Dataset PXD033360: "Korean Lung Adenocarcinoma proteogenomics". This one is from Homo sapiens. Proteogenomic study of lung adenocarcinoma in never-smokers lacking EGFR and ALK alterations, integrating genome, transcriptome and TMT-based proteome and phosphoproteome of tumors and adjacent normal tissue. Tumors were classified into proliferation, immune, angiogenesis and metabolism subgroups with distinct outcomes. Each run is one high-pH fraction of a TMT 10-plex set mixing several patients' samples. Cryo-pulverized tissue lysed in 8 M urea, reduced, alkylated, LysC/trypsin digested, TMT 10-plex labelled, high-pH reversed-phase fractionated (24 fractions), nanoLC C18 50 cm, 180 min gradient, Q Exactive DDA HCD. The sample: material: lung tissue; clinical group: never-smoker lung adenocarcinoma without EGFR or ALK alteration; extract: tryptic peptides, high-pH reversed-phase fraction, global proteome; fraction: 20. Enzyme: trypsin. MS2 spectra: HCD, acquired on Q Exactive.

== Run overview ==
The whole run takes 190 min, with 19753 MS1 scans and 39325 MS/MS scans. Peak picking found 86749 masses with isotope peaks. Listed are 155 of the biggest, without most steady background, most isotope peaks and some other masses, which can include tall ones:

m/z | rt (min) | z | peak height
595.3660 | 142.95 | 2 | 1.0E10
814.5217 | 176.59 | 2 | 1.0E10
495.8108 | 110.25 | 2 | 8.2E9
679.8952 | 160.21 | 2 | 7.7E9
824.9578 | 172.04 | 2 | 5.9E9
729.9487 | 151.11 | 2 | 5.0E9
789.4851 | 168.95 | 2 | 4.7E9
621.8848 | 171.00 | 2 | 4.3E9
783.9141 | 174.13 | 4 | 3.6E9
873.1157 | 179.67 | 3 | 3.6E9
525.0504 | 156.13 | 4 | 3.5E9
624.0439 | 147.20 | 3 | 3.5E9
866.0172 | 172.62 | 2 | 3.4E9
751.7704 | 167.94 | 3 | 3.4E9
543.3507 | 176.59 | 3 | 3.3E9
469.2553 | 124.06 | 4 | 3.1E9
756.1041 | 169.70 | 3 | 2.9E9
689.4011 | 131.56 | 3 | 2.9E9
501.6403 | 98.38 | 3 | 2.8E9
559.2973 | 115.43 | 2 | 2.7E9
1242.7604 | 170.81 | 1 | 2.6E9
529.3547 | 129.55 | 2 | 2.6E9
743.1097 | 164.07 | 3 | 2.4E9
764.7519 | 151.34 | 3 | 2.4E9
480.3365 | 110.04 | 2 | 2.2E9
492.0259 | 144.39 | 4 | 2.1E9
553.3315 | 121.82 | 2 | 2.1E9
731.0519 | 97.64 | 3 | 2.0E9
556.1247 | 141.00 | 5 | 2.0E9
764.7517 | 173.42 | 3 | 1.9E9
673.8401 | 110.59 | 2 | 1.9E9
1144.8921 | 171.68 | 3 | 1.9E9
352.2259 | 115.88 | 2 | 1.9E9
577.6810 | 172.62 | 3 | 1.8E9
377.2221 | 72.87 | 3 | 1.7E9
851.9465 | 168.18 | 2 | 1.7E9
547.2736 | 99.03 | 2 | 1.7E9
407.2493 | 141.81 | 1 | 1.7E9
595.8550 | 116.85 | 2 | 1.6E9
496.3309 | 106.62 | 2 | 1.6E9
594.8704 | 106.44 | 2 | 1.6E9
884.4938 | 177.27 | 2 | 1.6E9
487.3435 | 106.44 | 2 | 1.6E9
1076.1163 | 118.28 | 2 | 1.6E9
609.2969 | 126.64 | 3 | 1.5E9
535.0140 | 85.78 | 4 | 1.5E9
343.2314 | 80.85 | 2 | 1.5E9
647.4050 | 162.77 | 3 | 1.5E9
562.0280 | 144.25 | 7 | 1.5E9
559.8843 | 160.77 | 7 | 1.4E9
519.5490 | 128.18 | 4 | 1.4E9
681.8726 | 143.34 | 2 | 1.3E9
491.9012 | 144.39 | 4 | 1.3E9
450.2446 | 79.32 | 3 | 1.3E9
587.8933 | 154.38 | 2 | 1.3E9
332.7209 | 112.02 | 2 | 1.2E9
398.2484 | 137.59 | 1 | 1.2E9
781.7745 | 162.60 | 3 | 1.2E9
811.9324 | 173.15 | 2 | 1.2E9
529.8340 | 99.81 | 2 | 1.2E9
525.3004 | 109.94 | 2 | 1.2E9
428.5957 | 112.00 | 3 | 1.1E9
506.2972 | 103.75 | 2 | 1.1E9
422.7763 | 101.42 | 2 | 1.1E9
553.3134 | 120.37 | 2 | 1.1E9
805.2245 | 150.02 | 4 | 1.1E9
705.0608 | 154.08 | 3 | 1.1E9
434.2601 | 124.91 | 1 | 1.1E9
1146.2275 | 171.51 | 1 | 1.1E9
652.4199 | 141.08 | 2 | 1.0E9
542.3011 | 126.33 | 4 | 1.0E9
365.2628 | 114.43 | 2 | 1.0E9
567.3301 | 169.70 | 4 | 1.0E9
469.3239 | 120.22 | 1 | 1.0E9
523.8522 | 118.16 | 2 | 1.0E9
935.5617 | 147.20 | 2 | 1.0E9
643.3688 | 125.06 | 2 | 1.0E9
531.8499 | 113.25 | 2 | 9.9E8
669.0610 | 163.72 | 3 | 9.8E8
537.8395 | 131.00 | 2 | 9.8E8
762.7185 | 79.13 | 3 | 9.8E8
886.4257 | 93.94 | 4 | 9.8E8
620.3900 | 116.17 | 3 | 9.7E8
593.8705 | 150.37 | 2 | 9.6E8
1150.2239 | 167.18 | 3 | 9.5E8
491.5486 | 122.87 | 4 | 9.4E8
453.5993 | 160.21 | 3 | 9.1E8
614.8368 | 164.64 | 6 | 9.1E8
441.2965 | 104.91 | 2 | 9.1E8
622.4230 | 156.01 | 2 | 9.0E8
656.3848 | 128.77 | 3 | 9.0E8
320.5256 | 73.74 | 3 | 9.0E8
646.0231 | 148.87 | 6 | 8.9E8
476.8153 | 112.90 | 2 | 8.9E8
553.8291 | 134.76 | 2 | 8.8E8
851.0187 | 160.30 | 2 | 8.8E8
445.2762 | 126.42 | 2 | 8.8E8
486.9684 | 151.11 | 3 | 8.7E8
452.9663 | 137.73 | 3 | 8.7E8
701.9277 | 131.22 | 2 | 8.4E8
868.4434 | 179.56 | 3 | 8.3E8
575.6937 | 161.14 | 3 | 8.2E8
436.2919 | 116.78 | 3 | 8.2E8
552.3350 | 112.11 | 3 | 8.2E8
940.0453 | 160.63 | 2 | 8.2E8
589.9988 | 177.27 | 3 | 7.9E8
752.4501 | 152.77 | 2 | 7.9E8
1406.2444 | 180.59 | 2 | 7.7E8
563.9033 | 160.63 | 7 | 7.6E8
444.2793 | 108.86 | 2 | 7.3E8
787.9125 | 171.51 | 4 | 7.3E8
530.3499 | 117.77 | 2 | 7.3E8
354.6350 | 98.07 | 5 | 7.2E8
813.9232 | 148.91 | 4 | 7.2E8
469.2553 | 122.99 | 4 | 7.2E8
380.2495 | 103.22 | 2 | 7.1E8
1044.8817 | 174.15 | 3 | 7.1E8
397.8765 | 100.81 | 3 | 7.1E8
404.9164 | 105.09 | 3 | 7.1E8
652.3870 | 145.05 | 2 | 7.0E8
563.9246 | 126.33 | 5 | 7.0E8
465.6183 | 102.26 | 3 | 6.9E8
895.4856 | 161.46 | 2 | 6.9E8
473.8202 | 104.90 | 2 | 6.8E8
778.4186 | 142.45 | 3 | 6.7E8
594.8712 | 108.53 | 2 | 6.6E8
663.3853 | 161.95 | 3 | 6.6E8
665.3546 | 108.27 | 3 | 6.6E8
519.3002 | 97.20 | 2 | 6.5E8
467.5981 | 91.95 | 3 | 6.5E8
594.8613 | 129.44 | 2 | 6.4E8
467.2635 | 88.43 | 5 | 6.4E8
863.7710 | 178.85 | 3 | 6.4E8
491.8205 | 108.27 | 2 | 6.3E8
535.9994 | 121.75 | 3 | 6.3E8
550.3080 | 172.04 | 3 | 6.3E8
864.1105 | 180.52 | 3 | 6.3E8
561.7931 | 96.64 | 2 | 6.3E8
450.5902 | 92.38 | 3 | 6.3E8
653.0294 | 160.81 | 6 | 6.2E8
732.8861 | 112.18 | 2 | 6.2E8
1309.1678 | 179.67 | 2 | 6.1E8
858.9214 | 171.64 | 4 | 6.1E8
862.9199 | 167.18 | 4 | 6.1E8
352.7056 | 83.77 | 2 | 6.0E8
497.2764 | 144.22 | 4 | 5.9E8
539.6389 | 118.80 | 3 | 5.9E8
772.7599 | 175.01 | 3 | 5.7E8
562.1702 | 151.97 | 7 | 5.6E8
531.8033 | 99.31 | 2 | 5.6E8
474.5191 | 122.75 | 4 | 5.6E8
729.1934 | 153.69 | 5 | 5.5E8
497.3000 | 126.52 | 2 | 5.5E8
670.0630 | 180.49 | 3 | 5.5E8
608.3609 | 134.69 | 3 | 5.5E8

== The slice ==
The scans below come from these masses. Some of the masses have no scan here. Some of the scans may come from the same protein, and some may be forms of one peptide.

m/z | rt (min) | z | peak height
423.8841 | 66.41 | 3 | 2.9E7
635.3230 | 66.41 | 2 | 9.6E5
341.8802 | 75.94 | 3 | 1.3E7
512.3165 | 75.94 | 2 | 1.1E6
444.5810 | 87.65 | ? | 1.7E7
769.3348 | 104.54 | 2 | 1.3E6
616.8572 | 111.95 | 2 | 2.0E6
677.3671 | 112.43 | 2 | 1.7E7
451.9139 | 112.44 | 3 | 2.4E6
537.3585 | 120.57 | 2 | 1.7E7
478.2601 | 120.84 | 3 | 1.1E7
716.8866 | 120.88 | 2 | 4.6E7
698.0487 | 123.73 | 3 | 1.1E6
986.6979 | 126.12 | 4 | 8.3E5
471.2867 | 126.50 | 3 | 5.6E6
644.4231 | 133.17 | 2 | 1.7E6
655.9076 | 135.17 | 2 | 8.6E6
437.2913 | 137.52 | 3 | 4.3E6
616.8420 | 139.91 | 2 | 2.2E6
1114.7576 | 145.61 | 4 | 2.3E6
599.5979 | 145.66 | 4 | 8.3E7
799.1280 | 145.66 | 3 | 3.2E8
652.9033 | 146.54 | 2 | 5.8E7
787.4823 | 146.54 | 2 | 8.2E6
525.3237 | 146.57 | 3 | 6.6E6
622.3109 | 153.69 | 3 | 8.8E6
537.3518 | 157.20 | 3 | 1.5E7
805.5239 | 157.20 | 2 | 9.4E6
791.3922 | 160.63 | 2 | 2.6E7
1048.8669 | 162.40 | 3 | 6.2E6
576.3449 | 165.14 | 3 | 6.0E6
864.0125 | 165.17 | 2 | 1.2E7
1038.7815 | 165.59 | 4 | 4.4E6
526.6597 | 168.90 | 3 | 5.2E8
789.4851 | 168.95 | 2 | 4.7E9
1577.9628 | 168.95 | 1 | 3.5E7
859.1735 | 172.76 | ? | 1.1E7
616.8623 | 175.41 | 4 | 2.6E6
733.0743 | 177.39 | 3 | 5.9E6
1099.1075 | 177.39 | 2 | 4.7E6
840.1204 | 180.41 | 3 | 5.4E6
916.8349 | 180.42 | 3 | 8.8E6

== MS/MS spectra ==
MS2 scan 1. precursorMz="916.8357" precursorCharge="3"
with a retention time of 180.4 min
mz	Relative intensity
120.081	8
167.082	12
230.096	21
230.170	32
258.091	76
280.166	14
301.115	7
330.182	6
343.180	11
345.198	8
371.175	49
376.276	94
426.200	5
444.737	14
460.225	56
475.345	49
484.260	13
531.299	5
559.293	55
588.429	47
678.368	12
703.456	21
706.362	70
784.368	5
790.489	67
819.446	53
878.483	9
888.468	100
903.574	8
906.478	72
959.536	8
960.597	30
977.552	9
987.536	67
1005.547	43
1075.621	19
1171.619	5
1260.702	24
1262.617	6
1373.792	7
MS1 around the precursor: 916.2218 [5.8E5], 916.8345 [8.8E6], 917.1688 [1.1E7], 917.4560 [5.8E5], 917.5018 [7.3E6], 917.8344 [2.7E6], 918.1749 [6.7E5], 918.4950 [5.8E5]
Peptide call: (tmt)-DDVFLSVPC(cam)ILGQN(deam)GISDLVK(tmt)
Probability: 0.98
From: L-lactate dehydrogenase A chain (LDHA, P00338)
Marked peaks:
888.468 → b6-H2O+
376.276 → y1+
258.091 → int(PC(cam))
906.478 → b6+
706.362 → b4+
987.536 → b7-H2O+
790.489 → y5+
460.225 → b2+
559.293 → b3+
819.446 → b5+
371.175 → int(PC(cam)I)
475.345 → y2+
588.429 → y3+
1005.547 → b7+
230.170 → tag ion
960.597 → y7+
1260.702 → y10+
230.096 → int(PC(cam)-CO)
703.456 → y4+
1075.621 → y8+
484.260 → int(PC(cam)IL)
678.368 → a4+
977.552 → a7+
878.483 → a6+
120.081 → imm. F
345.198 → b1+
903.574 → y6+
301.115 → int(GQN(deam))
1373.792 → y11+
531.299 → a3+

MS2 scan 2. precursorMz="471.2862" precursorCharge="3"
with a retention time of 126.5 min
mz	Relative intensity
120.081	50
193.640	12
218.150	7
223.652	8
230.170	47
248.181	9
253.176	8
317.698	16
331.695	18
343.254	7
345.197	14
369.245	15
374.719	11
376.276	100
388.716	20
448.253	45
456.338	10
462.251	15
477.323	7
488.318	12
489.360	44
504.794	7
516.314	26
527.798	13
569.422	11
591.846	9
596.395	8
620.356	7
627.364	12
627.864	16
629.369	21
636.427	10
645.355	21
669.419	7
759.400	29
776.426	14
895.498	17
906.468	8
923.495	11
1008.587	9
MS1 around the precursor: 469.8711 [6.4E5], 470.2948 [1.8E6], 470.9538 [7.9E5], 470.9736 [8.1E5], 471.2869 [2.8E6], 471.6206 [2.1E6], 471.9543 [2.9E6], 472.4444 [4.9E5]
Peptide call: (tmt)-RFENFIK(tmt)
Probability: 0.99
From: Mitochondrial ribonuclease P catalytic subunit (PRORP, O15091)
Marked peaks:
376.276 → y1+
120.081 → imm. F
230.170 → tag ion
489.360 → y2+
759.400 → b4-NH3+
516.314 → b2-NH3+
645.355 → b3-NH3+
388.716 → b4++
331.695 → b3++
895.498 → a5+
462.251 → b5++
776.426 → b4+
193.640 → b1++
923.495 → b5+
636.427 → y3+
906.468 → b5-NH3+
504.794 → y6-H2O++

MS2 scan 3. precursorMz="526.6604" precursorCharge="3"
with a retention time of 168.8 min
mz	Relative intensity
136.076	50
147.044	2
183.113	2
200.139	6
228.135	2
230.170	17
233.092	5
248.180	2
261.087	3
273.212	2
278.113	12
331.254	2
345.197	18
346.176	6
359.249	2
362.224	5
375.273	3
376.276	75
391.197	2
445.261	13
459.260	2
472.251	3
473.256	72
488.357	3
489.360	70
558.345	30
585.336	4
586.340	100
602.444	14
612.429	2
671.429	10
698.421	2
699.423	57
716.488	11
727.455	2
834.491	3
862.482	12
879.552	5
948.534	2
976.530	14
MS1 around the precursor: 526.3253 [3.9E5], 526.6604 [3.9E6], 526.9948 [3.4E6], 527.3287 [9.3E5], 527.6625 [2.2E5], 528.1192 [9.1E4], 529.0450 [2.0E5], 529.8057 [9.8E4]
Peptide call: (tmt)-DQLIYNLLK(tmt)
Probability: 0.99
From: L-lactate dehydrogenase A chain (LDHA, P00338)
Marked peaks:
586.340 → b3+
376.276 → y1+
473.256 → b2+
489.360 → y2+
699.423 → b4+
136.076 → imm. Y
558.345 → a3+
345.197 → b1+
230.170 → tag ion
976.530 → b6+
602.444 → y3+
445.261 → a2+
278.113 → int(YN)
862.482 → b5+
716.488 → y4+
671.429 → a4+
200.139 → int(NL-CO)
879.552 → y5+
834.491 → a5+
228.135 → int(NL)
359.249 → y1-NH3+
948.534 → a6+
391.197 → int(IYN)

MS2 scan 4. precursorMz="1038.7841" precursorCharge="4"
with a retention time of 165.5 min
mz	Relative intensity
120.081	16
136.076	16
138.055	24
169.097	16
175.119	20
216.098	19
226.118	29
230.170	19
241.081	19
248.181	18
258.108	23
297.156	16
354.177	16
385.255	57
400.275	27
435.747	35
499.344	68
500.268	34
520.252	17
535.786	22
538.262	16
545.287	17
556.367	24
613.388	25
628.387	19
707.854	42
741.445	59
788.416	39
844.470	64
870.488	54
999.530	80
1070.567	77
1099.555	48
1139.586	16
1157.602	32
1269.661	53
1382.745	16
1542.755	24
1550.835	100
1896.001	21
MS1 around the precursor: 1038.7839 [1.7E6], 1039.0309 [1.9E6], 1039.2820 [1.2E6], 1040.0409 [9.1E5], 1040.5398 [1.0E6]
Peptide call: (tmt)-GLVGGQEEASQEAGLPAGAGPSPTFPALGIGM(ox)DSC(cam)VIPLR
Probability: 0.90
From: Selenide, water dikinase 2 (SEPHS2, Q99611)
Marked peaks:
1550.835 → y15-CH4SO+
999.530 → b8+
1070.567 → b9+
499.344 → b3+
844.470 → y7+
741.445 → b6+
385.255 → y3+
870.488 → b7+
1269.661 → y12-CH4SO+
1099.555 → y10-CH4SO+
1157.602 → b10+
226.118 → int(PAG)
400.275 → b2+
613.388 → b5+
1542.755 → b14+
556.367 → b4+
258.108 → int(QE)
1896.001 → y18-CH4SO+
175.119 → y1+
230.170 → tag ion
216.098 → int(SQ)
1382.745 → y13-CH4SO+
120.081 → imm. F
354.177 → int(PAGAG)
1139.586 → b10-H2O+
169.097 → int(PA)
297.156 → int(PAGA)

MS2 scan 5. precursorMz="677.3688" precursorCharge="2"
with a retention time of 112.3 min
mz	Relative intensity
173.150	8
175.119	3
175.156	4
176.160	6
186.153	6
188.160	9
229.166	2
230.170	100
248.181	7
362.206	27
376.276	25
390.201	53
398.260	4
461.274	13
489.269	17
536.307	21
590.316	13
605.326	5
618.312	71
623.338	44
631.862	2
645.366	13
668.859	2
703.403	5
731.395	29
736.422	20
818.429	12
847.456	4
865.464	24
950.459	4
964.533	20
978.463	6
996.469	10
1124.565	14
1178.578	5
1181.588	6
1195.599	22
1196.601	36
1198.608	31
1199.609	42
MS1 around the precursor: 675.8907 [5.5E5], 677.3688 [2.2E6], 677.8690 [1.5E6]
Peptide call: (tmt)-C(cam)VEISC(cam)K(tmt)
Probability: 0.99
From: Complement factor H (CFH, P08603)
Marked peaks:
230.170 → tag ion
618.312 → b3+
390.201 → b1+
623.338 → y3+
731.395 → b4+
362.206 → a1+
376.276 → y1+
865.464 → y5+
536.307 → y2+
736.422 → y4+
964.533 → y6+
489.269 → b2+
461.274 → a2+
590.316 → a3+
818.429 → b5+
978.463 → b6+
605.326 → y3-H2O+
703.403 → a4+
950.459 → a6+
847.456 → y5-H2O+
668.859 → precursor-NH3++

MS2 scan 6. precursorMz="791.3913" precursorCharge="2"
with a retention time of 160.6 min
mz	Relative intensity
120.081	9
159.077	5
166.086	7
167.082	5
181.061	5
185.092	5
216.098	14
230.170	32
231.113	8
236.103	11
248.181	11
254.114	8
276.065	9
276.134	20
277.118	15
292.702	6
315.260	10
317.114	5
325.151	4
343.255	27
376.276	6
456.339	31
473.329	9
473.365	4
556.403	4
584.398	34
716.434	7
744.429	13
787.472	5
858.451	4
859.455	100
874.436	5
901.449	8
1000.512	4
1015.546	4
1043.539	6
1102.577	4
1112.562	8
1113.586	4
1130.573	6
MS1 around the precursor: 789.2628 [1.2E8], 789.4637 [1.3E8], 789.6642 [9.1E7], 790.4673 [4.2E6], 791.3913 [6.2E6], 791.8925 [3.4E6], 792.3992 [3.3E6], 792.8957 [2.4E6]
Peptide call: (tmt)-LLQC(cam)DPSSASQF
Probability: 0.99
From: Neuron-specific calcium-binding protein hippocalcin (HPCA, P84074) (or a close relative)
Marked peaks:
859.455 → b5+
584.398 → b3+
230.170 → tag ion
456.339 → b2+
343.255 → b1+
276.134 → y2-H2O+
277.118 → y2-NH3+
216.098 → int(SQ)
744.429 → b4+
315.260 → a1+
120.081 → imm. F
276.065 → int(C(cam)D)
1112.562 → b8-H2O+
166.086 → y1+
716.434 → a4+
1130.573 → b8+
1043.539 → b7+
159.077 → int(SA)
167.082 → int(PS-H2O)
185.092 → int(PS)
1102.577 → a8+
556.403 → a3+
1015.546 → a7+

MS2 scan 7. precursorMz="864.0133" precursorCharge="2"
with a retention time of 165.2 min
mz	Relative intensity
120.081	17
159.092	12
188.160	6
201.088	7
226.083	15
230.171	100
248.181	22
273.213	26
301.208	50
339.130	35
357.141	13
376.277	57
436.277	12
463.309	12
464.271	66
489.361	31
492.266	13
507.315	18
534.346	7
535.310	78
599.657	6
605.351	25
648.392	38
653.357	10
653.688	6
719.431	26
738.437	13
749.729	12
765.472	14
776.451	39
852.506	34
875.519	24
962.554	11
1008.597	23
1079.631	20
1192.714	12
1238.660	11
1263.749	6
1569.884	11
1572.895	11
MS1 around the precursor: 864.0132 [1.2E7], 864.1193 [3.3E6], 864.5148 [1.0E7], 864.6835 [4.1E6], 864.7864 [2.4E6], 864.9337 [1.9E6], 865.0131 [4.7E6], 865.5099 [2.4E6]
Peptide call: (tmt)-AYALAGVSFEIK(tmt)
Probability: 0.99
From: BOS complex subunit NOMO1 (NOMO1, Q15155) (or a close relative)
Marked peaks:
230.171 → tag ion
535.310 → b3+
464.271 → b2+
376.277 → y1+
301.208 → b1+
776.451 → b6+
648.392 → b4+
852.506 → y5+
489.361 → y2+
719.431 → b5+
273.213 → a1+
875.519 → b7+
1008.597 → y7+
1079.631 → y8+
507.315 → a3+
120.081 → imm. F
765.472 → y4+
436.277 → a2+
1192.714 → y9+
1238.660 → b10+
962.554 → b8+
1263.749 → y10+

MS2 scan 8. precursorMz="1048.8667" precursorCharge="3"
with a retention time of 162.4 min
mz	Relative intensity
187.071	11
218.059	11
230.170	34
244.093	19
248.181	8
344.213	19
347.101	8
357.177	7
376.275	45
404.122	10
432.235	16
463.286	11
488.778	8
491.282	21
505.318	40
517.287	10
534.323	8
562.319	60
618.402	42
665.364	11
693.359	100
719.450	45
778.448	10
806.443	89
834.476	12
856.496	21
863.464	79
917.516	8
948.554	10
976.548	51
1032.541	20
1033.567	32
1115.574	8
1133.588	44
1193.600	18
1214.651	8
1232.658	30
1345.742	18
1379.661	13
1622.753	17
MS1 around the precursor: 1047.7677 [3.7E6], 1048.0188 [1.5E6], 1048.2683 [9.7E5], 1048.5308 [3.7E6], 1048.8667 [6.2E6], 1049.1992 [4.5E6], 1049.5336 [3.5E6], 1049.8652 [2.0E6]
Peptide call: (tmt)-NFAMIGLGC(cam)GEGGEIIVTDM(ox)DTIEK(tmt)
Probability: 0.90
From: Ubiquitin-like modifier-activating enzyme 1 (UBA1, P22314)
Marked peaks:
693.359 → b4+
806.443 → b5+
863.464 → b6+
562.319 → b3+
976.548 → b7+
376.275 → y1+
719.450 → y4+
1133.588 → y8-CH4SO+
618.402 → y3+
505.318 → y2+
230.170 → tag ion
1033.567 → b8+
1232.658 → y9-CH4SO+
491.282 → b2+
1032.541 → y7-CH4SO+
344.213 → b1+
244.093 → int(GEG)
1345.742 → y10-CH4SO+
1193.600 → b9+
1622.753 → b14+
1379.661 → b11+
834.476 → y5+
187.071 → int(GE)
218.059 → int(GC(cam))
665.364 → a4+
463.286 → a2+
948.554 → a7+
404.122 → int(GC(cam)GE)
778.448 → a5+
917.516 → y6-CH4SO+
534.323 → a3+
347.101 → int(C(cam)GE)
357.177 → int(GGEI)

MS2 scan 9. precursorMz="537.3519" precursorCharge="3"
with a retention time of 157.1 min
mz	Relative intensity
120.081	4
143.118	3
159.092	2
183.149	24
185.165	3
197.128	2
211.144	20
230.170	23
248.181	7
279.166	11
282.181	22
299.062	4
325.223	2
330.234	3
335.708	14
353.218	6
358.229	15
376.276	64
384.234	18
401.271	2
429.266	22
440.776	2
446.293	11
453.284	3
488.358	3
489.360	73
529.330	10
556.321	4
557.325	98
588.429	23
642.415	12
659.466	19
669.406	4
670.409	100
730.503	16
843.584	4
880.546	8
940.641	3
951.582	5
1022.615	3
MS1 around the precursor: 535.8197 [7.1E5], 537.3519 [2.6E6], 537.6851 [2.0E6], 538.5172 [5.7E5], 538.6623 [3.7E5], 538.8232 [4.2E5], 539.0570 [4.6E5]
Peptide call: (tmt)-QAQIPLAAVIK(tmt)
Probability: 0.90
Marked peaks:
670.409 → b4+
557.325 → b3+
489.360 → y2+
376.276 → y1+
183.149 → int(IP-CO)
588.429 → y3+
230.170 → tag ion
282.181 → int(PLA)
429.266 → b2+
211.144 → int(IP)
659.466 → y4+
730.503 → y5+
358.229 → b1+
642.415 → a4+
529.330 → a3+
880.546 → b6+
353.218 → int(PLAA)
951.582 → b7+
843.584 → y6+
1022.615 → b8+
330.234 → y4++
940.641 → y7+
401.271 → a2+

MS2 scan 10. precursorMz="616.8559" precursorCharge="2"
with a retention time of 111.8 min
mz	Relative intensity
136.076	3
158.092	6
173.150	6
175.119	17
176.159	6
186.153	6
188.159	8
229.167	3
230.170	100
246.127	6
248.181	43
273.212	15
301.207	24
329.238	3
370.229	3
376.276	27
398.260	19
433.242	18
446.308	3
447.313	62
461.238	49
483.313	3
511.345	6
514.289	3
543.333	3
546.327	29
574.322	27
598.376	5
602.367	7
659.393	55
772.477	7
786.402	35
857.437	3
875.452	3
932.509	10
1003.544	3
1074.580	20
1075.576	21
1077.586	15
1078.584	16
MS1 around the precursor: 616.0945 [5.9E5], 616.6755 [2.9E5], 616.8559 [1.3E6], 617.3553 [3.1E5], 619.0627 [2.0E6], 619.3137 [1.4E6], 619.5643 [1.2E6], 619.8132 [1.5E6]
Peptide call: (tmt)-AC(cam)LPDAK(tmt)
Probability: 0.98
From: Mitochondrial ribonuclease P catalytic subunit (PRORP, O15091)
Marked peaks:
230.170 → tag ion
447.313 → y2+
659.393 → y4+
461.238 → b2+
786.402 → b5+
546.327 → a3+
574.322 → b3+
376.276 → y1+
301.207 → b1+
433.242 → a2+
273.212 → a1+
932.509 → y6+
772.477 → y5+
857.437 → b6+

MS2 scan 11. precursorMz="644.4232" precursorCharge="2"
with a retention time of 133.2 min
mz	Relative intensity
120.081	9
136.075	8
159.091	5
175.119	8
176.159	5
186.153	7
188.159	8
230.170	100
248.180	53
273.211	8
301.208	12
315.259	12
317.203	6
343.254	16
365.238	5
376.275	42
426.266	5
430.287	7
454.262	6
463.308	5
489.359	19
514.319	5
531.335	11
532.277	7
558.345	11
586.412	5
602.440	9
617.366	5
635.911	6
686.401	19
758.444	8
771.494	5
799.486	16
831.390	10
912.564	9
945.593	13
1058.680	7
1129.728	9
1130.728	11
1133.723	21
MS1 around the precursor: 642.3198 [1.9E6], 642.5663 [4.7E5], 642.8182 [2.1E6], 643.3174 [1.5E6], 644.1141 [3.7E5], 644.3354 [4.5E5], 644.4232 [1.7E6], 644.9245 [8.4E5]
Peptide call: (tmt)-LSQQILK(tmt)
Probability: 0.99
From: Toll-like receptor 5 (TLR5, O60602)
Marked peaks:
230.170 → tag ion
376.275 → y1+
686.401 → b4+
489.359 → y2+
343.254 → b1+
799.486 → b5+
945.593 → y6+
315.259 → a1+
558.345 → b3+
602.440 → y3+
912.564 → b6+
430.287 → b2+
635.911 → precursor-NH3++
771.494 → a5+

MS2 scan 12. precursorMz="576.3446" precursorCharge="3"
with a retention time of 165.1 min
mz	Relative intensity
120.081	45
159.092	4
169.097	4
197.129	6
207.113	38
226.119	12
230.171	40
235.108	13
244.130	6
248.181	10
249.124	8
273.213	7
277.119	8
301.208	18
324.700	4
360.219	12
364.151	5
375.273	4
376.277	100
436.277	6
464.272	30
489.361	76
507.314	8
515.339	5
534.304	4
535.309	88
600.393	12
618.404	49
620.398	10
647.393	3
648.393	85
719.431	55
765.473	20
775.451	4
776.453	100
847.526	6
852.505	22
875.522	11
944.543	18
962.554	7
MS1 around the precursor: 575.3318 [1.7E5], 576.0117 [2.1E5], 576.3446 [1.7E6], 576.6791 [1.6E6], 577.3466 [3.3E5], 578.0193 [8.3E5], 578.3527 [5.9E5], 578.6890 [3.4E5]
Same neutral mass as scan 7, in a different charge state and at about the same time. Shared peaks include that scan's b5+, b6+, b7+, b8+, y1+, y2+, y4+ and y5+.
Peptide call: (tmt)-AYALAGVSFEIK(tmt)
Probability: 0.99
From: BOS complex subunit NOMO1 (NOMO1, Q15155) (or a close relative)
Marked peaks:
376.277 → y1+
776.453 → b6+
535.309 → b3+
648.393 → b4+
489.361 → y2+
719.431 → b5+
618.404 → y3+
120.081 → imm. F
230.171 → tag ion
207.113 → int(YA-CO)
464.272 → b2+
852.505 → y5+
765.473 → y4+
944.543 → b8-H2O+
301.208 → b1+
235.108 → int(YA)
226.119 → int(GVS-H2O)
600.393 → y3-H2O+
875.522 → b7+
620.398 → a4+
507.314 → a3+
277.119 → int(FE)
249.124 → int(FE-CO)
273.213 → a1+
962.554 → b8+
244.130 → int(GVS)
436.277 → a2+
847.526 → a7+
364.151 → int(SFE)

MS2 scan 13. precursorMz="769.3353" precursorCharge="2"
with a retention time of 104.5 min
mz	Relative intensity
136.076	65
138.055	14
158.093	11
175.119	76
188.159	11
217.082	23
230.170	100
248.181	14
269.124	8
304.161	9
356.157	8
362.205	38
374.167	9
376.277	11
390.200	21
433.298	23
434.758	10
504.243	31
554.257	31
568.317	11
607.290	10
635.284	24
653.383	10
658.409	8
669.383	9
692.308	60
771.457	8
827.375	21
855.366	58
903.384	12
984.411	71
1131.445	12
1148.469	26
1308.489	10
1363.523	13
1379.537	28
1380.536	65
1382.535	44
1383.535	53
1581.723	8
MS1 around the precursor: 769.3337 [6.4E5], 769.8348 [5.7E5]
Peptide call: (tmt)-C(cam)NMGYEYSER
Probability: 0.99
From: Complement factor H (CFH, P08603)
Marked peaks:
230.170 → tag ion
175.119 → y1+
984.411 → b6+
136.076 → imm. Y
692.308 → b4+
855.366 → b5+
362.205 → a1+
554.257 → y4+
504.243 → b2+
1148.469 → y9+
635.284 → b3+
217.082 → int(SE)
390.200 → b1+
827.375 → a5+
903.384 → y7+
1131.445 → y9-NH3+
158.093 → y1-NH3+
607.290 → a3+
374.167 → y3-NH3+
304.161 → y2+

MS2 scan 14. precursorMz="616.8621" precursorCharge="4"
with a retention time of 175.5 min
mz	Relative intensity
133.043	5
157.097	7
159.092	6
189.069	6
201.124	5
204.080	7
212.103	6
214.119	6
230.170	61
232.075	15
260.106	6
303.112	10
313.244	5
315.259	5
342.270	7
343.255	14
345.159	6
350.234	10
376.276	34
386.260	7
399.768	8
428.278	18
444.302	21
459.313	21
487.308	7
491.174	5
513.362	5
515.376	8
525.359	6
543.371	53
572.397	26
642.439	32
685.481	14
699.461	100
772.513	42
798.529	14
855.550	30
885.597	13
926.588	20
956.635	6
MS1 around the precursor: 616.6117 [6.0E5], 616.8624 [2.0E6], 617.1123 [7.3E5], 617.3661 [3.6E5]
Peptide call: (tmt)-ITVVGVGAVGMAC(cam)AISILM(ox)K(tmt)
Probability: 0.70
Other possibilities: (tmt)-ITVVGVGAVGM(ox)AC(cam)AISILMK(tmt) (0.20)
Same sequence; the site is what is uncertain.
From: L-lactate dehydrogenase A chain (LDHA, P00338)
Marked peaks, assuming the first:
699.461 → b5+
230.170 → tag ion
543.371 → b3+
772.513 → y5-CH4SO+
376.276 → y1+
642.439 → b4+
855.550 → b7+
572.397 → y3-CH4SO+
444.302 → b2+
459.313 → y2-CH4SO+
926.588 → b8+
232.075 → int(AC(cam))
685.481 → y4-CH4SO+
798.529 → b6+
343.255 → b1+
885.597 → y6-CH4SO+
303.112 → int(AC(cam)A)
515.376 → a3+
157.097 → int(VG)
204.080 → int(AC(cam)-CO)
956.635 → y7-CH4SO+
525.359 → b3-H2O+
189.069 → int(GM)
260.106 → int(GMA)
345.159 → int(C(cam)AI)
214.119 → int(GVG)
133.043 → imm. C(cam)
315.259 → a1+
201.124 → int(TV)

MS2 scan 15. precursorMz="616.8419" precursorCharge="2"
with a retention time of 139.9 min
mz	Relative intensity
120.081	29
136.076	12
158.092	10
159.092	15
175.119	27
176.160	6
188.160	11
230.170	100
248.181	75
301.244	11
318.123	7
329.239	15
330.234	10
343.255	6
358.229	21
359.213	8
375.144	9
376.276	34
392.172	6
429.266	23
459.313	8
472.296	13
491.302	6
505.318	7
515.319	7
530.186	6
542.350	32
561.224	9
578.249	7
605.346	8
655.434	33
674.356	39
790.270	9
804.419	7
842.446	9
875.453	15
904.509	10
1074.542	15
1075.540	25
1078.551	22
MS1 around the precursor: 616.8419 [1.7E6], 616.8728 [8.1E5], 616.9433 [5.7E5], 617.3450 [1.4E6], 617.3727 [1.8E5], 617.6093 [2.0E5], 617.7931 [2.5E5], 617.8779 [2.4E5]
Peptide call: (tmt)-QALLWGC(cam)R
Probability: 0.99
From: 1-phosphatidylinositol 4,5-bisphosphate phosphodiesterase beta-3 (PLCB3, Q01970)
Marked peaks:
230.170 → tag ion
655.434 → b4+
542.350 → b3+
175.119 → y1+
429.266 → b2+
358.229 → b1+
159.092 → imm. W
875.453 → y7+
330.234 → a1+
158.092 → y1-NH3+
561.224 → y4-NH3+
375.144 → y3-NH3+
578.249 → y4+
318.123 → y2-NH3+
804.419 → y6+
392.172 → y3+

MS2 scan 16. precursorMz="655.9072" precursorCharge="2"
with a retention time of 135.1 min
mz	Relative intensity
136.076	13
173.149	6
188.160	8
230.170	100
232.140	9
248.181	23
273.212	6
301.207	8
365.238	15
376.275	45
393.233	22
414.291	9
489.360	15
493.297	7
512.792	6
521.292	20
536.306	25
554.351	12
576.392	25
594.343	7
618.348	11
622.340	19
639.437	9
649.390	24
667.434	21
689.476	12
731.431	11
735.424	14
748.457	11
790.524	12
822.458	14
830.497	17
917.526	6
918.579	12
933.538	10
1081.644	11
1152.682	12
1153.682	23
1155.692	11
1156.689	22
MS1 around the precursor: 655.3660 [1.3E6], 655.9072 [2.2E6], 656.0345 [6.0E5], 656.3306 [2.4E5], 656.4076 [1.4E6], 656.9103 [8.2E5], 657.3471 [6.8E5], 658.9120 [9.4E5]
Peptide call: (tmt)-YQTLSLK(tmt)
Probability: 0.99
From: Structural maintenance of chromosomes protein 3 (SMC3, Q9UQE7)
Marked peaks:
230.170 → tag ion
376.275 → y1+
576.392 → y3+
393.233 → b1+
521.292 → b2+
622.340 → b3+
365.238 → a1+
489.360 → y2+
735.424 → b4+
822.458 → b5+
136.076 → imm. Y
689.476 → y4+
918.579 → y6+
790.524 → y5+
493.297 → a2+
594.343 → a3+
917.526 → b6-H2O+
Probably mixed in: (tmt)-ALM(ox)GLYHGQVLC(cam)K(tmt)/3 at m/z 655.37, with b2+ 414.291, y2+ 536.306, b4+ 618.348, y3+ 649.390, b5+ 731.431, y4+ 748.457, y6+ 933.538

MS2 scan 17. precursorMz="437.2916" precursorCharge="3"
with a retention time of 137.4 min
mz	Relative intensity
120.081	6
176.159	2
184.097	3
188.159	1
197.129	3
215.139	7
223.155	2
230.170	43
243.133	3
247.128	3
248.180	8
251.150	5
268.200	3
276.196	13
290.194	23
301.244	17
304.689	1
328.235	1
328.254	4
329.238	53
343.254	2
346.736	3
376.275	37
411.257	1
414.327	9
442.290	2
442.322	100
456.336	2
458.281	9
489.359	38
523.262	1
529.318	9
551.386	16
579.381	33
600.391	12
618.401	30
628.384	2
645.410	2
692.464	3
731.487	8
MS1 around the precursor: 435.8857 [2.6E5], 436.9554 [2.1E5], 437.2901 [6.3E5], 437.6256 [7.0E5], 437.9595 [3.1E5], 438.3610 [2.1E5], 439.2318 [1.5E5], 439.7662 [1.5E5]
Peptide call: (tmt)-VLHLELK(tmt)
Probability: 0.99
From: Mitochondrial ribosome-associated GTPase 2 (MTG2, Q9H4K7)
Marked peaks:
442.322 → b2+
329.238 → b1+
230.170 → tag ion
489.359 → y2+
376.275 → y1+
579.381 → b3+
618.401 → y3+
290.194 → b3++
301.244 → a1+
551.386 → a3+
600.391 → y3-H2O+
414.327 → a2+
731.487 → y4+
215.139 → int(LE-CO)
251.150 → int(LH)
243.133 → int(LE)
346.736 → b4++
692.464 → b4+
223.155 → int(LH-CO)
411.257 → b5++

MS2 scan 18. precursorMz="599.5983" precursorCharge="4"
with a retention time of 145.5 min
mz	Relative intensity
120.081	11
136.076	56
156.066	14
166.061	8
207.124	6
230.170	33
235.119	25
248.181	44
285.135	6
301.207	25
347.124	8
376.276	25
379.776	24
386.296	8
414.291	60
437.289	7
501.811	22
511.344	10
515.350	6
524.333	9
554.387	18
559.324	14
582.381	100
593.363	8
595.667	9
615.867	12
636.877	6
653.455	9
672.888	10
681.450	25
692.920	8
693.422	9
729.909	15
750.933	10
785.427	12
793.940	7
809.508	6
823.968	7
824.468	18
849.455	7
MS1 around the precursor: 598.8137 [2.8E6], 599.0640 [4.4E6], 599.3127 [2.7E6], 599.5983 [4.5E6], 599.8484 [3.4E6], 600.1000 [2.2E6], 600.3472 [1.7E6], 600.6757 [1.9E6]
Peptide call: (tmt)-ALPAVQQNNLDEDLIRK(tmt)
Probability: 0.99
From: Ubiquitin-like modifier-activating enzyme 1 (UBA1, P22314)
Marked peaks:
582.381 → b4+
414.291 → b2+
230.170 → tag ion
301.207 → b1+
681.450 → b5+
376.276 → y1+
379.776 → y4++
501.811 → y6++
554.387 → a4+
729.909 → y10++
559.324 → y7++
615.867 → y8++
785.427 → y11-NH3++
511.344 → b3+
672.888 → y9++
653.455 → a5+
386.296 → a2+
793.940 → y11++
437.289 → y5++
849.455 → y12-NH3++
515.350 → y2-NH3+
809.508 → b6+

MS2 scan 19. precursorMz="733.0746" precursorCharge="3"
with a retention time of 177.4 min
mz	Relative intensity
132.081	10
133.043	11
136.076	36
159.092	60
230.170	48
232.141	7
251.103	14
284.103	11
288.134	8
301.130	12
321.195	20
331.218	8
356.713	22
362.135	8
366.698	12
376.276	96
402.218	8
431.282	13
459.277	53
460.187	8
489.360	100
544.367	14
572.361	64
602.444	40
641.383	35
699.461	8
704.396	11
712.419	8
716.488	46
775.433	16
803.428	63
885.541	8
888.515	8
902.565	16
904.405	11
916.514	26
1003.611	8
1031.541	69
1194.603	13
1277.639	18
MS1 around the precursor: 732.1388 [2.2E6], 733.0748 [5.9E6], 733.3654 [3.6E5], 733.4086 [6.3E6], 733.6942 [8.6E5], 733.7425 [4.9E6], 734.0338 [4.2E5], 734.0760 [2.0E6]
Peptide call: (tmt)-TGAIC(cam)AIDYTWNLLK(tmt)
Probability: 0.99
From: Tyrosine-protein phosphatase non-receptor type 12 (PTPN12, Q05209)
Marked peaks:
489.360 → y2+
376.276 → y1+
1031.541 → b8+
572.361 → b4+
803.428 → b6+
159.092 → imm. W
459.277 → b3+
230.170 → tag ion
716.488 → y4+
602.444 → y3+
136.076 → imm. Y
916.514 → b7+
1277.639 → b10-H2O+
775.433 → a6+
902.565 → y5+
544.367 → a4+
431.282 → a3+
1194.603 → b9+
301.130 → int(WN)
133.043 → imm. C(cam)
460.187 → int(C(cam)AID)
699.461 → y4-NH3+
885.541 → y5-NH3+
331.218 → b1+
888.515 → a7+
288.134 → int(TW)
1003.611 → y6+

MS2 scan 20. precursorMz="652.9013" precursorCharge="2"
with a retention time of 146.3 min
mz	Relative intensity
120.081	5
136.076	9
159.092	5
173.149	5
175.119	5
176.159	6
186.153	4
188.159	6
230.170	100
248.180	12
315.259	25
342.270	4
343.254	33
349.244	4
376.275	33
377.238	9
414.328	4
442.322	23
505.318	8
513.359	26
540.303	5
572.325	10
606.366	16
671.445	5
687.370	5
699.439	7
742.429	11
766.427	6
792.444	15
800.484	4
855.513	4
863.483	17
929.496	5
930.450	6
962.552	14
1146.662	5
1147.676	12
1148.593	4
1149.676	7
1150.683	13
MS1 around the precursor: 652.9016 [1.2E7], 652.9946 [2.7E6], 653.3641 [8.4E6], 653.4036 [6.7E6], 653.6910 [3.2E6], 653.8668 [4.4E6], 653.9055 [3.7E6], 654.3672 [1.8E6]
Peptide call: (tmt)-IVAWTEK(tmt)
Probability: 0.99
From: Mast cell carboxypeptidase A (CPA3, P15088)
Marked peaks:
230.170 → tag ion
376.275 → y1+
343.254 → b1+
513.359 → b3+
315.259 → a1+
442.322 → b2+
863.483 → y5+
606.366 → y3+
792.444 → y4+
962.552 → y6+
505.318 → y2+
699.439 → b4+
159.092 → imm. W
671.445 → a4+
800.484 → b5+
414.328 → a2+

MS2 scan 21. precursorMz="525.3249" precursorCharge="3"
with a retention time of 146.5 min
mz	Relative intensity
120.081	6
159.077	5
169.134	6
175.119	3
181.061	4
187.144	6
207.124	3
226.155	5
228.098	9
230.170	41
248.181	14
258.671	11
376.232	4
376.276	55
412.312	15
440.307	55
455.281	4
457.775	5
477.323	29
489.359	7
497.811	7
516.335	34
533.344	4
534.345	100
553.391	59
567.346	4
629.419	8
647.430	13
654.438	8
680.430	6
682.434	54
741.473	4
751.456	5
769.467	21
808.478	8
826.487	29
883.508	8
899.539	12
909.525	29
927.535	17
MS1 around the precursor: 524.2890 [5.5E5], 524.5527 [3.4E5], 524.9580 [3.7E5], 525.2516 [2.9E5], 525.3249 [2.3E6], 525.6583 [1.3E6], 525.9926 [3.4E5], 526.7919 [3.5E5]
Peptide call: (tmt)-PLLESGTLGTK(tmt)
Probability: 0.99
From: Ubiquitin-like modifier-activating enzyme 1 (UBA1, P22314)
Marked peaks:
534.345 → y3+
553.391 → b3+
440.307 → b2+
376.276 → y1+
682.434 → b4+
230.170 → tag ion
516.335 → y3-H2O+
477.323 → y2+
826.487 → b6+
909.525 → b7-H2O+
769.467 → b5+
927.535 → b7+
412.312 → a2+
647.430 → y4+
899.539 → a7+
258.671 → y3-H2O++
629.419 → y4-H2O+
654.438 → a4+
808.478 → b6-H2O+
751.456 → b5-H2O+
159.077 → int(GT)
741.473 → a5+

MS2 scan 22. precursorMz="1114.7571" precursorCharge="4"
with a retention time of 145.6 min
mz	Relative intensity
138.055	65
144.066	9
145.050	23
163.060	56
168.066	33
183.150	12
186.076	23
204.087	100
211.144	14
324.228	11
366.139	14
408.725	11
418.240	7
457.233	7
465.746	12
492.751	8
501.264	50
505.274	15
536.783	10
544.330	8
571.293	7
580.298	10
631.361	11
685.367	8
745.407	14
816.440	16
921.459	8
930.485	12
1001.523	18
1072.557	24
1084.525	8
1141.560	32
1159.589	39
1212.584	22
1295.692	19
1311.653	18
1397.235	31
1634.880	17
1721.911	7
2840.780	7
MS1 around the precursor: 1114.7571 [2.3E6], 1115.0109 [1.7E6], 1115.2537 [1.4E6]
Peptide call: (tmt)-VTNSNANAASPLIVAGYN(HexNAc2Hex9)VSGSVR as its M+1 isotope
Probability: 0.90
From: BOS complex subunit NOMO1 (NOMO1, Q15155) (or a close relative)
Marked peaks:
204.087 → HexNAc oxonium
138.055 → HexNAc fragment oxonium
1159.589 → b10+
168.066 → HexNAc-2H2O oxonium
1397.235 → Y1++
1072.557 → b9+
186.076 → HexNAc-H2O oxonium
1295.692 → Y0++
1001.523 → b8+
816.440 → b6+
505.274 → y5+
211.144 → int(PL)
745.407 → b5+
366.139 → HexHexNAc oxonium
930.485 → b7+
183.150 → int(PL-CO)
324.228 → int(PLI)
631.361 → b4+
144.066 → HexNAc fragment oxonium
544.330 → b3+
418.240 → y4+

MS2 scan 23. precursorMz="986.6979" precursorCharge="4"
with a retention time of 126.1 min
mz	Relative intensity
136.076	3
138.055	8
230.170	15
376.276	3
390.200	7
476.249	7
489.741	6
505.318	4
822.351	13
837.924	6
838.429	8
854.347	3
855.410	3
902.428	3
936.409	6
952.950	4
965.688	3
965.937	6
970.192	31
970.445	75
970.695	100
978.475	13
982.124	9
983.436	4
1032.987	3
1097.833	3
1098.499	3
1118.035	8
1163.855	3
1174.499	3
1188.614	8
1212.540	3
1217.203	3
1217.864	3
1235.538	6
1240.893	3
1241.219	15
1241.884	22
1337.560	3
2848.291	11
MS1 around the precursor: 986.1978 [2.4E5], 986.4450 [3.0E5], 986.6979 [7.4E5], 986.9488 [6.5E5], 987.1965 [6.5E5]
Peptide call: (tmt)-C(cam)NM(ox)GYEYSERGDAVC(cam)TESGWRPLPSC(cam)EEK(tmt) as its M+2 isotope
Probability: 0.90
From: Complement factor H (CFH, P08603)
Marked peaks:
970.695 → precursor-CH4SO++++ iso2
970.445 → precursor-CH4SO++++ iso1
970.192 → precursor-CH4SO++++
230.170 → tag ion
978.475 → y6+
838.429 → y12++ iso1
1188.614 → y8+
1118.035 → y17++
390.200 → b1+
476.249 → a2+
936.409 → b6-CH4SO+
489.741 → y6++
837.924 → y12++
505.318 → y2+
854.347 → b12++
376.276 → y1+
136.076 → imm. Y
1032.987 → y15++
1097.833 → y26+++

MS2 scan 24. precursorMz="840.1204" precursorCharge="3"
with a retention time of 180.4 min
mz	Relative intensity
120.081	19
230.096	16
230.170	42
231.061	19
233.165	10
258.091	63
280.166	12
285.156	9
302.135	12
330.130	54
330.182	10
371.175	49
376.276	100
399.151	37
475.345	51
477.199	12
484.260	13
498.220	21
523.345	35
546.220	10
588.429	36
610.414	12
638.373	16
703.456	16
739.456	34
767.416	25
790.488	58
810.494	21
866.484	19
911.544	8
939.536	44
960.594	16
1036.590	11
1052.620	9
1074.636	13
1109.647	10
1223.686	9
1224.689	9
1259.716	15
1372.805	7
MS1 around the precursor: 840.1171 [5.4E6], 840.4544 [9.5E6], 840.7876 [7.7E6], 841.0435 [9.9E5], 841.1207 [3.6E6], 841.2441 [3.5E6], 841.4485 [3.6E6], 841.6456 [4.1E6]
Against scan 1, this peptide measures about 230.15 Da lighter. Recurring here: that scan's y1+, y2+, y3+, y4+, y5+ and y7+.
Peptide call: DDVFLSVPC(cam)ILGQNGISDLVK(tmt)
Probability: 0.99
From: L-lactate dehydrogenase A chain (LDHA, P00338)
Marked peaks:
376.276 → y1+
258.091 → int(PC(cam))
790.488 → y5+
330.130 → b3+
475.345 → y2+
371.175 → int(PC(cam)I)
230.170 → tag ion
588.429 → y3+
231.061 → b2+
120.081 → imm. F
703.456 → y4+
960.594 → y7+
230.096 → int(PC(cam)-CO)
1259.716 → y10+
484.260 → int(PC(cam)IL)
1074.636 → y8+
477.199 → b4+
302.135 → a3+
285.156 → int(NGI)
1372.805 → y11+

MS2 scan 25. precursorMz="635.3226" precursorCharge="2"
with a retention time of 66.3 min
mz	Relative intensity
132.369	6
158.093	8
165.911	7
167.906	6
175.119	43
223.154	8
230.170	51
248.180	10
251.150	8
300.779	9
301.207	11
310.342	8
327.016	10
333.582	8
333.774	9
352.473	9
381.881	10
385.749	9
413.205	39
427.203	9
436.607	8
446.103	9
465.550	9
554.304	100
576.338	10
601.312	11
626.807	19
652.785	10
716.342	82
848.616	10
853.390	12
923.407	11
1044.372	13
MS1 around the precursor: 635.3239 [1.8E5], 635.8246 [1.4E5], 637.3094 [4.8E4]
Peptide call: (tmt)-AEGNDHIER
Probability: 0.95
From: BOS complex subunit NOMO1 (NOMO1, Q15155) (or a close relative)
Marked peaks:
554.304 → y4+
716.342 → b5+
230.170 → tag ion
175.119 → y1+
626.807 → precursor-NH3++
601.312 → b4+
301.207 → b1+
427.203 → b6++
251.150 → int(HI)
158.093 → y1-NH3+
223.154 → int(HI-CO)

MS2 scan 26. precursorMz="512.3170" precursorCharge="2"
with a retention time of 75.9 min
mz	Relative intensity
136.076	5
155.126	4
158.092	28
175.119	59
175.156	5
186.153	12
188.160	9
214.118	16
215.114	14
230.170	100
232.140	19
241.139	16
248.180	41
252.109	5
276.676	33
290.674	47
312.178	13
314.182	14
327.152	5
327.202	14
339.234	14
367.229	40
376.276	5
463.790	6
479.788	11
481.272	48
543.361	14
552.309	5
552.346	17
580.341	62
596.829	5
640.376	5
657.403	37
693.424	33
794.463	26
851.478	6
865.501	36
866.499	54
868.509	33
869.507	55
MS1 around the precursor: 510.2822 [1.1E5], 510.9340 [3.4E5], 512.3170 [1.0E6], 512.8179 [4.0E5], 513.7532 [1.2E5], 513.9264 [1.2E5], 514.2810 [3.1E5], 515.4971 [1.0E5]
Peptide call: (tmt)-HNVIVGR
Probability: 0.99
From: Structural maintenance of chromosomes protein 3 (SMC3, Q9UQE7)
Marked peaks:
230.170 → tag ion
580.341 → b3+
175.119 → y1+
481.272 → b2+
367.229 → b1+
657.403 → y6+
693.424 → b4+
158.092 → y1-NH3+
232.140 → y2+
552.346 → a3+
214.118 → int(NV)
339.234 → a1+
543.361 → y5+
215.114 → y2-NH3+
327.202 → int(NVI)
314.182 → y3-NH3+
640.376 → y6-NH3+

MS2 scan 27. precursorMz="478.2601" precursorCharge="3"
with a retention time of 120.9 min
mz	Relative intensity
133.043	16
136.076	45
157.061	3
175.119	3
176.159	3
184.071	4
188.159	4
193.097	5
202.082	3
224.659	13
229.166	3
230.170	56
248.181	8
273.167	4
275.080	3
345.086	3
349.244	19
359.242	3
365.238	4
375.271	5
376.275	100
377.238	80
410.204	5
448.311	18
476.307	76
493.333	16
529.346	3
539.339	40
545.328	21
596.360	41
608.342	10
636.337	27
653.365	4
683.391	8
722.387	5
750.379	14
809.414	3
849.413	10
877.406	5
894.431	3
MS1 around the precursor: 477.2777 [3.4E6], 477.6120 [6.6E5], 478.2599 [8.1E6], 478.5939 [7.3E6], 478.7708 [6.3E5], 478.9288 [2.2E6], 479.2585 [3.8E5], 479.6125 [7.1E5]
Peptide call: (tmt)-FVC(cam)NSGYK(tmt)
Probability: 0.99
From: Complement factor H (CFH, P08603)
Marked peaks:
376.275 → y1+
377.238 → b1+
476.307 → b2+
230.170 → tag ion
136.076 → imm. Y
596.360 → y3+
539.339 → y2+
636.337 → b3+
349.244 → a1+
448.311 → a2+
133.043 → imm. C(cam)
750.379 → b4+
608.342 → a3+
683.391 → y4+
877.406 → b6-NH3+
722.387 → a4+
184.071 → int(NS-H2O)
894.431 → b6+
275.080 → int(C(cam)N)
202.082 → int(NS)

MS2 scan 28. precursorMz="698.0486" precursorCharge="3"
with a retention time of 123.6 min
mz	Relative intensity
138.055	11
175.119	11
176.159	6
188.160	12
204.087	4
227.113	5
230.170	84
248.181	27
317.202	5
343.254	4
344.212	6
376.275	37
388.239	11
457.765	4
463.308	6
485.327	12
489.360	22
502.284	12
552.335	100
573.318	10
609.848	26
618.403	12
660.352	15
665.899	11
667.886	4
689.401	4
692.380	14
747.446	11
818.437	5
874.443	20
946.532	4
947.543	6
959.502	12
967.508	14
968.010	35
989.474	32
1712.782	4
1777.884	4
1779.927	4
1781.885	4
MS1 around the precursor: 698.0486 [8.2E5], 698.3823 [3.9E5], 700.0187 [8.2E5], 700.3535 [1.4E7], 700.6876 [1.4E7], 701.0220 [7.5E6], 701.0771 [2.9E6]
Peptide call: (tmt)-SANASVDDSRLEELK(tmt)
Probability: 0.99
From: Ubiquitin-like modifier-activating enzyme 1 (UBA1, P22314)
Marked peaks:
552.335 → y7++
230.170 → tag ion
376.275 → y1+
989.474 → b8+
609.848 → y8++
489.360 → y2+
874.443 → b7+
660.352 → b5+
502.284 → b3+
618.403 → y3+
747.446 → y4+
388.239 → b2+
573.318 → b4+
317.202 → b1+

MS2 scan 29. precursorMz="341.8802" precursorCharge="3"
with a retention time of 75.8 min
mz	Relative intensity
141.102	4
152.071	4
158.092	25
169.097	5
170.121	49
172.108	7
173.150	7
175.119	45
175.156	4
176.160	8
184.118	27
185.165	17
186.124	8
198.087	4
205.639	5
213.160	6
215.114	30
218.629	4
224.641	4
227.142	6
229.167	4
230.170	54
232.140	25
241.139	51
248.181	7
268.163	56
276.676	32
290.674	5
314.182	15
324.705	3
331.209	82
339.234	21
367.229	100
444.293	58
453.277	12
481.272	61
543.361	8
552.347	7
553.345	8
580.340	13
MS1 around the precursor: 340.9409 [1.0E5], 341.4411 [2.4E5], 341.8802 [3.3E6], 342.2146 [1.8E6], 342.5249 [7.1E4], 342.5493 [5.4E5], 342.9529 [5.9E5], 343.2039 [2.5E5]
The same neutral mass as scan 26, at another charge and at about the same time. The peaks in common include scan 26's b1+, b2+, b3+, y1+, y2+ and y5+.
Peptide call: (tmt)-HNVIVGR
Probability: 0.99
From: Structural maintenance of chromosomes protein 3 (SMC3, Q9UQE7)
Marked peaks:
367.229 → b1+
331.209 → y3+
481.272 → b2+
444.293 → y4+
230.170 → tag ion
241.139 → b2++
175.119 → y1+
215.114 → y2-NH3+
184.118 → b1++
232.140 → y2+
158.092 → y1-NH3+
339.234 → a1+
185.165 → int(VI-CO)
314.182 → y3-NH3+
580.340 → b3+
453.277 → a2+
543.361 → y5+
552.347 → a3+
213.160 → int(VI)
290.674 → b3++

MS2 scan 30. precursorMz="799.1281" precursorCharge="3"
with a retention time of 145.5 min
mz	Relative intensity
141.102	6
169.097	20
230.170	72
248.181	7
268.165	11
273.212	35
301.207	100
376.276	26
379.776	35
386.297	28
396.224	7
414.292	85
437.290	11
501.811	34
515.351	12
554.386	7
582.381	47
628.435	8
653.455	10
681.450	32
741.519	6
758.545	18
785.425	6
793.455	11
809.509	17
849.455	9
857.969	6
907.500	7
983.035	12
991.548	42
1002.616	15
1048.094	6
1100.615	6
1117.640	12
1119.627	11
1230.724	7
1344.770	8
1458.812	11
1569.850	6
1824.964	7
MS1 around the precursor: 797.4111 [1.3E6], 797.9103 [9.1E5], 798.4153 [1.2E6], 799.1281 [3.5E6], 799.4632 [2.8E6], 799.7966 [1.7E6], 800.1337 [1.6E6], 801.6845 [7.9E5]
Same neutral mass as scan 18, in a different charge state and at about the same time. Recurring here: that scan's b2+, b4+, b5+, b6+, y1+, y4++, y5++ and y6++.
Peptide call: (tmt)-ALPAVQQNNLDEDLIRK(tmt)
Probability: 0.99
From: Ubiquitin-like modifier-activating enzyme 1 (UBA1, P22314)
Marked peaks:
301.207 → b1+
414.292 → b2+
230.170 → tag ion
582.381 → b4+
991.548 → y15++
379.776 → y4++
273.212 → a1+
501.811 → y6++
681.450 → b5+
386.297 → a2+
376.276 → y1+
169.097 → int(PA)
758.545 → y4+
809.509 → b6+
1002.616 → y6+
1117.640 → y7+
983.035 → y15-NH3++
515.351 → y2-NH3+
268.165 → int(PAV)
1458.812 → y10+
793.455 → precursor-NH3+++
437.290 → y5++
653.455 → a5+
849.455 → y12-NH3++
1344.770 → y9+
628.435 → y3-NH3+
554.386 → a4+
1230.724 → y8+
396.224 → int(PAVQ)
907.500 → y13++
857.969 → y12++
1569.850 → y11-NH3+
1100.615 → y7-NH3+
785.425 → y11-NH3++
741.519 → y4-NH3+
141.102 → int(PA-CO)
1048.094 → y16++

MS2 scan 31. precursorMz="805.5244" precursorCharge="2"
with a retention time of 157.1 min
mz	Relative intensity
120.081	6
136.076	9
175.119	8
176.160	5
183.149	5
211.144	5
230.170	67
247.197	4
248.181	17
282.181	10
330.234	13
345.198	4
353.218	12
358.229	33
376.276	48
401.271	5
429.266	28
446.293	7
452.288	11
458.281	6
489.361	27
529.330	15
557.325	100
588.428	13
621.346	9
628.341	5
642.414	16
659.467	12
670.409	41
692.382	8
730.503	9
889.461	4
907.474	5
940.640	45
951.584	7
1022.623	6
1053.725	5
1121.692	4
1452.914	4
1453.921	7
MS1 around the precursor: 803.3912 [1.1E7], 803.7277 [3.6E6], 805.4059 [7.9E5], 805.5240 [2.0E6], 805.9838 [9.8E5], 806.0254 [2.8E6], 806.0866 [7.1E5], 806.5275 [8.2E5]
The same neutral mass as scan 9, at another charge and at about the same time. Shared peaks include scan 9's b7+, b8+, y1+, y2+, y3+, y4+, y5+ and y7+.
Peptide call: (tmt)-QAQIPLAAVIK(tmt)
Probability: 0.90
Marked peaks:
557.325 → b3+
230.170 → tag ion
376.276 → y1+
940.640 → y7+
670.409 → b4+
358.229 → b1+
429.266 → b2+
489.361 → y2+
642.414 → a4+
529.330 → a3+
330.234 → a1+
588.428 → y3+
353.218 → int(PLAA)
659.467 → y4+
452.288 → int(QIPL)
282.181 → int(PLA)
730.503 → y5+
951.584 → b7+
1022.623 → b8+
1053.725 → y8+
211.144 → int(IP)
183.149 → int(IP-CO)
401.271 → a2+
1121.692 → b9+

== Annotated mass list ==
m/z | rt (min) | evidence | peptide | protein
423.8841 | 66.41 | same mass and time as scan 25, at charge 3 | (tmt)-AEGNDHIER | NOMO1 (or a close relative)
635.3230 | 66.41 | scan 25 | (tmt)-AEGNDHIER | NOMO1 (or a close relative)
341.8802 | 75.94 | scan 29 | (tmt)-HNVIVGR | SMC3
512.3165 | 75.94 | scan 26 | (tmt)-HNVIVGR | SMC3
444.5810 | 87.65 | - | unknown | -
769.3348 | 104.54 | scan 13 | (tmt)-C(cam)NMGYEYSER | CFH
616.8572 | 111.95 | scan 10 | (tmt)-AC(cam)LPDAK(tmt) | PRORP
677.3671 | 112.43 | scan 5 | (tmt)-C(cam)VEISC(cam)K(tmt) | CFH
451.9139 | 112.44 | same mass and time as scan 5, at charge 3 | (tmt)-C(cam)VEISC(cam)K(tmt) | CFH
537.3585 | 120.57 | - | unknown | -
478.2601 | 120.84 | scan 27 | (tmt)-FVC(cam)NSGYK(tmt) | CFH
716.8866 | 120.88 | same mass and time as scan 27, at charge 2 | (tmt)-FVC(cam)NSGYK(tmt) | CFH
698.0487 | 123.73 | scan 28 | (tmt)-SANASVDDSRLEELK(tmt) | UBA1
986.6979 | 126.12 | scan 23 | (tmt)-C(cam)NM(ox)GYEYSERGDAVC(cam)TESGWRPLPSC(cam)EEK(tmt) as its M+2 isotope | CFH
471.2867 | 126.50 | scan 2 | (tmt)-RFENFIK(tmt) | PRORP
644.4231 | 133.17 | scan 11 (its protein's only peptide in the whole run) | (tmt)-LSQQILK(tmt) | TLR5 (rests on one peptide)
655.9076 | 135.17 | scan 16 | (tmt)-YQTLSLK(tmt) | SMC3
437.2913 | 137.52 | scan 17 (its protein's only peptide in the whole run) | (tmt)-VLHLELK(tmt) | MTG2 (rests on one peptide)
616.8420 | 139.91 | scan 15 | (tmt)-QALLWGC(cam)R | PLCB3
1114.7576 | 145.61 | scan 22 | (tmt)-VTNSNANAASPLIVAGYN(HexNAc2Hex9)VSGSVR as its M+1 isotope | NOMO1 (or a close relative)
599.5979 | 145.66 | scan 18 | (tmt)-ALPAVQQNNLDEDLIRK(tmt) | UBA1
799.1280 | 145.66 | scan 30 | (tmt)-ALPAVQQNNLDEDLIRK(tmt) | UBA1
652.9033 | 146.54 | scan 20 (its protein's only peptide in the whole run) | (tmt)-IVAWTEK(tmt) | CPA3 (rests on one peptide)
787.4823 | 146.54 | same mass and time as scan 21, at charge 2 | (tmt)-PLLESGTLGTK(tmt) | UBA1
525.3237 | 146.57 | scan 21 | (tmt)-PLLESGTLGTK(tmt) | UBA1
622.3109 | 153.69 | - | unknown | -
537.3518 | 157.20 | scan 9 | (tmt)-QAQIPLAAVIK(tmt) | -
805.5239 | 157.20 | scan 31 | (tmt)-QAQIPLAAVIK(tmt) | -
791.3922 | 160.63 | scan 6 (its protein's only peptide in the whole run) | (tmt)-LLQC(cam)DPSSASQF | HPCA (or a close relative) (rests on one peptide)
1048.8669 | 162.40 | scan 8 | (tmt)-NFAMIGLGC(cam)GEGGEIIVTDM(ox)DTIEK(tmt) | UBA1
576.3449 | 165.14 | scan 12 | (tmt)-AYALAGVSFEIK(tmt) | NOMO1 (or a close relative)
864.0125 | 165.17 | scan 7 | (tmt)-AYALAGVSFEIK(tmt) | NOMO1 (or a close relative)
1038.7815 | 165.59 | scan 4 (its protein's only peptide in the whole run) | (tmt)-GLVGGQEEASQEAGLPAGAGPSPTFPALGIGM(ox)DSC(cam)VIPLR | SEPHS2 (rests on one peptide)
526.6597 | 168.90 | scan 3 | (tmt)-DQLIYNLLK(tmt) | LDHA
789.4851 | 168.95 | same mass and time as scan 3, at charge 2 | (tmt)-DQLIYNLLK(tmt) | LDHA
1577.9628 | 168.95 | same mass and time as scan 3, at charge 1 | (tmt)-DQLIYNLLK(tmt) | LDHA
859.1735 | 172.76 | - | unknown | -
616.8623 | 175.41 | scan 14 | (tmt)-ITVVGVGAVGMAC(cam)AISILM(ox)K(tmt) (site uncertain) | LDHA
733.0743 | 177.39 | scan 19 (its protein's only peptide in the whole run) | (tmt)-TGAIC(cam)AIDYTWNLLK(tmt) | PTPN12 (rests on one peptide)
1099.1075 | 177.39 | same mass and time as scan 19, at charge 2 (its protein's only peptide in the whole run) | (tmt)-TGAIC(cam)AIDYTWNLLK(tmt) | PTPN12 (rests on one peptide)
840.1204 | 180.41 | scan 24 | DDVFLSVPC(cam)ILGQNGISDLVK(tmt) | LDHA
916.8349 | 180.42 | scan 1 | (tmt)-DDVFLSVPC(cam)ILGQN(deam)GISDLVK(tmt) | LDHA

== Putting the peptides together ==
- Scans 1, 3, 14 and 24: 3 peptides of L-lactate dehydrogenase A chain (LDHA, P00338). These scans cover residues 6-14, 23-42 and 285-305 of its 332 residues.
- Scans 2 and 10: 2 peptides of Mitochondrial ribonuclease P catalytic subunit (PRORP, O15091). These scans cover residues 393-399 and 506-512 of its 583 residues.
- Scans 5, 13, 23 and 27: 4 peptides of Complement factor H (CFH, P08603). These scans cover residues 176-183, 205-211 and 237-265 of its 1231 residues.
- Scans 7, 12, 22 and 25: 3 peptides of BOS complex subunit NOMO1 (NOMO1, Q15155). These scans cover residues 201-224, 872-883 and 1020-1028 of its 1222 residues. Each could also come from a close relative.
- Scans 8, 18, 21, 28 and 30: 4 peptides of Ubiquitin-like modifier-activating enzyme 1 (UBA1, P22314). These scans cover residues 369-385, 486-510, 594-604 and 816-830 of its 1058 residues.
- Scans 16, 26 and 29: 2 peptides of Structural maintenance of chromosomes protein 3 (SMC3, Q9UQE7). These scans cover residues 27-33 and 957-963 of its 1217 residues.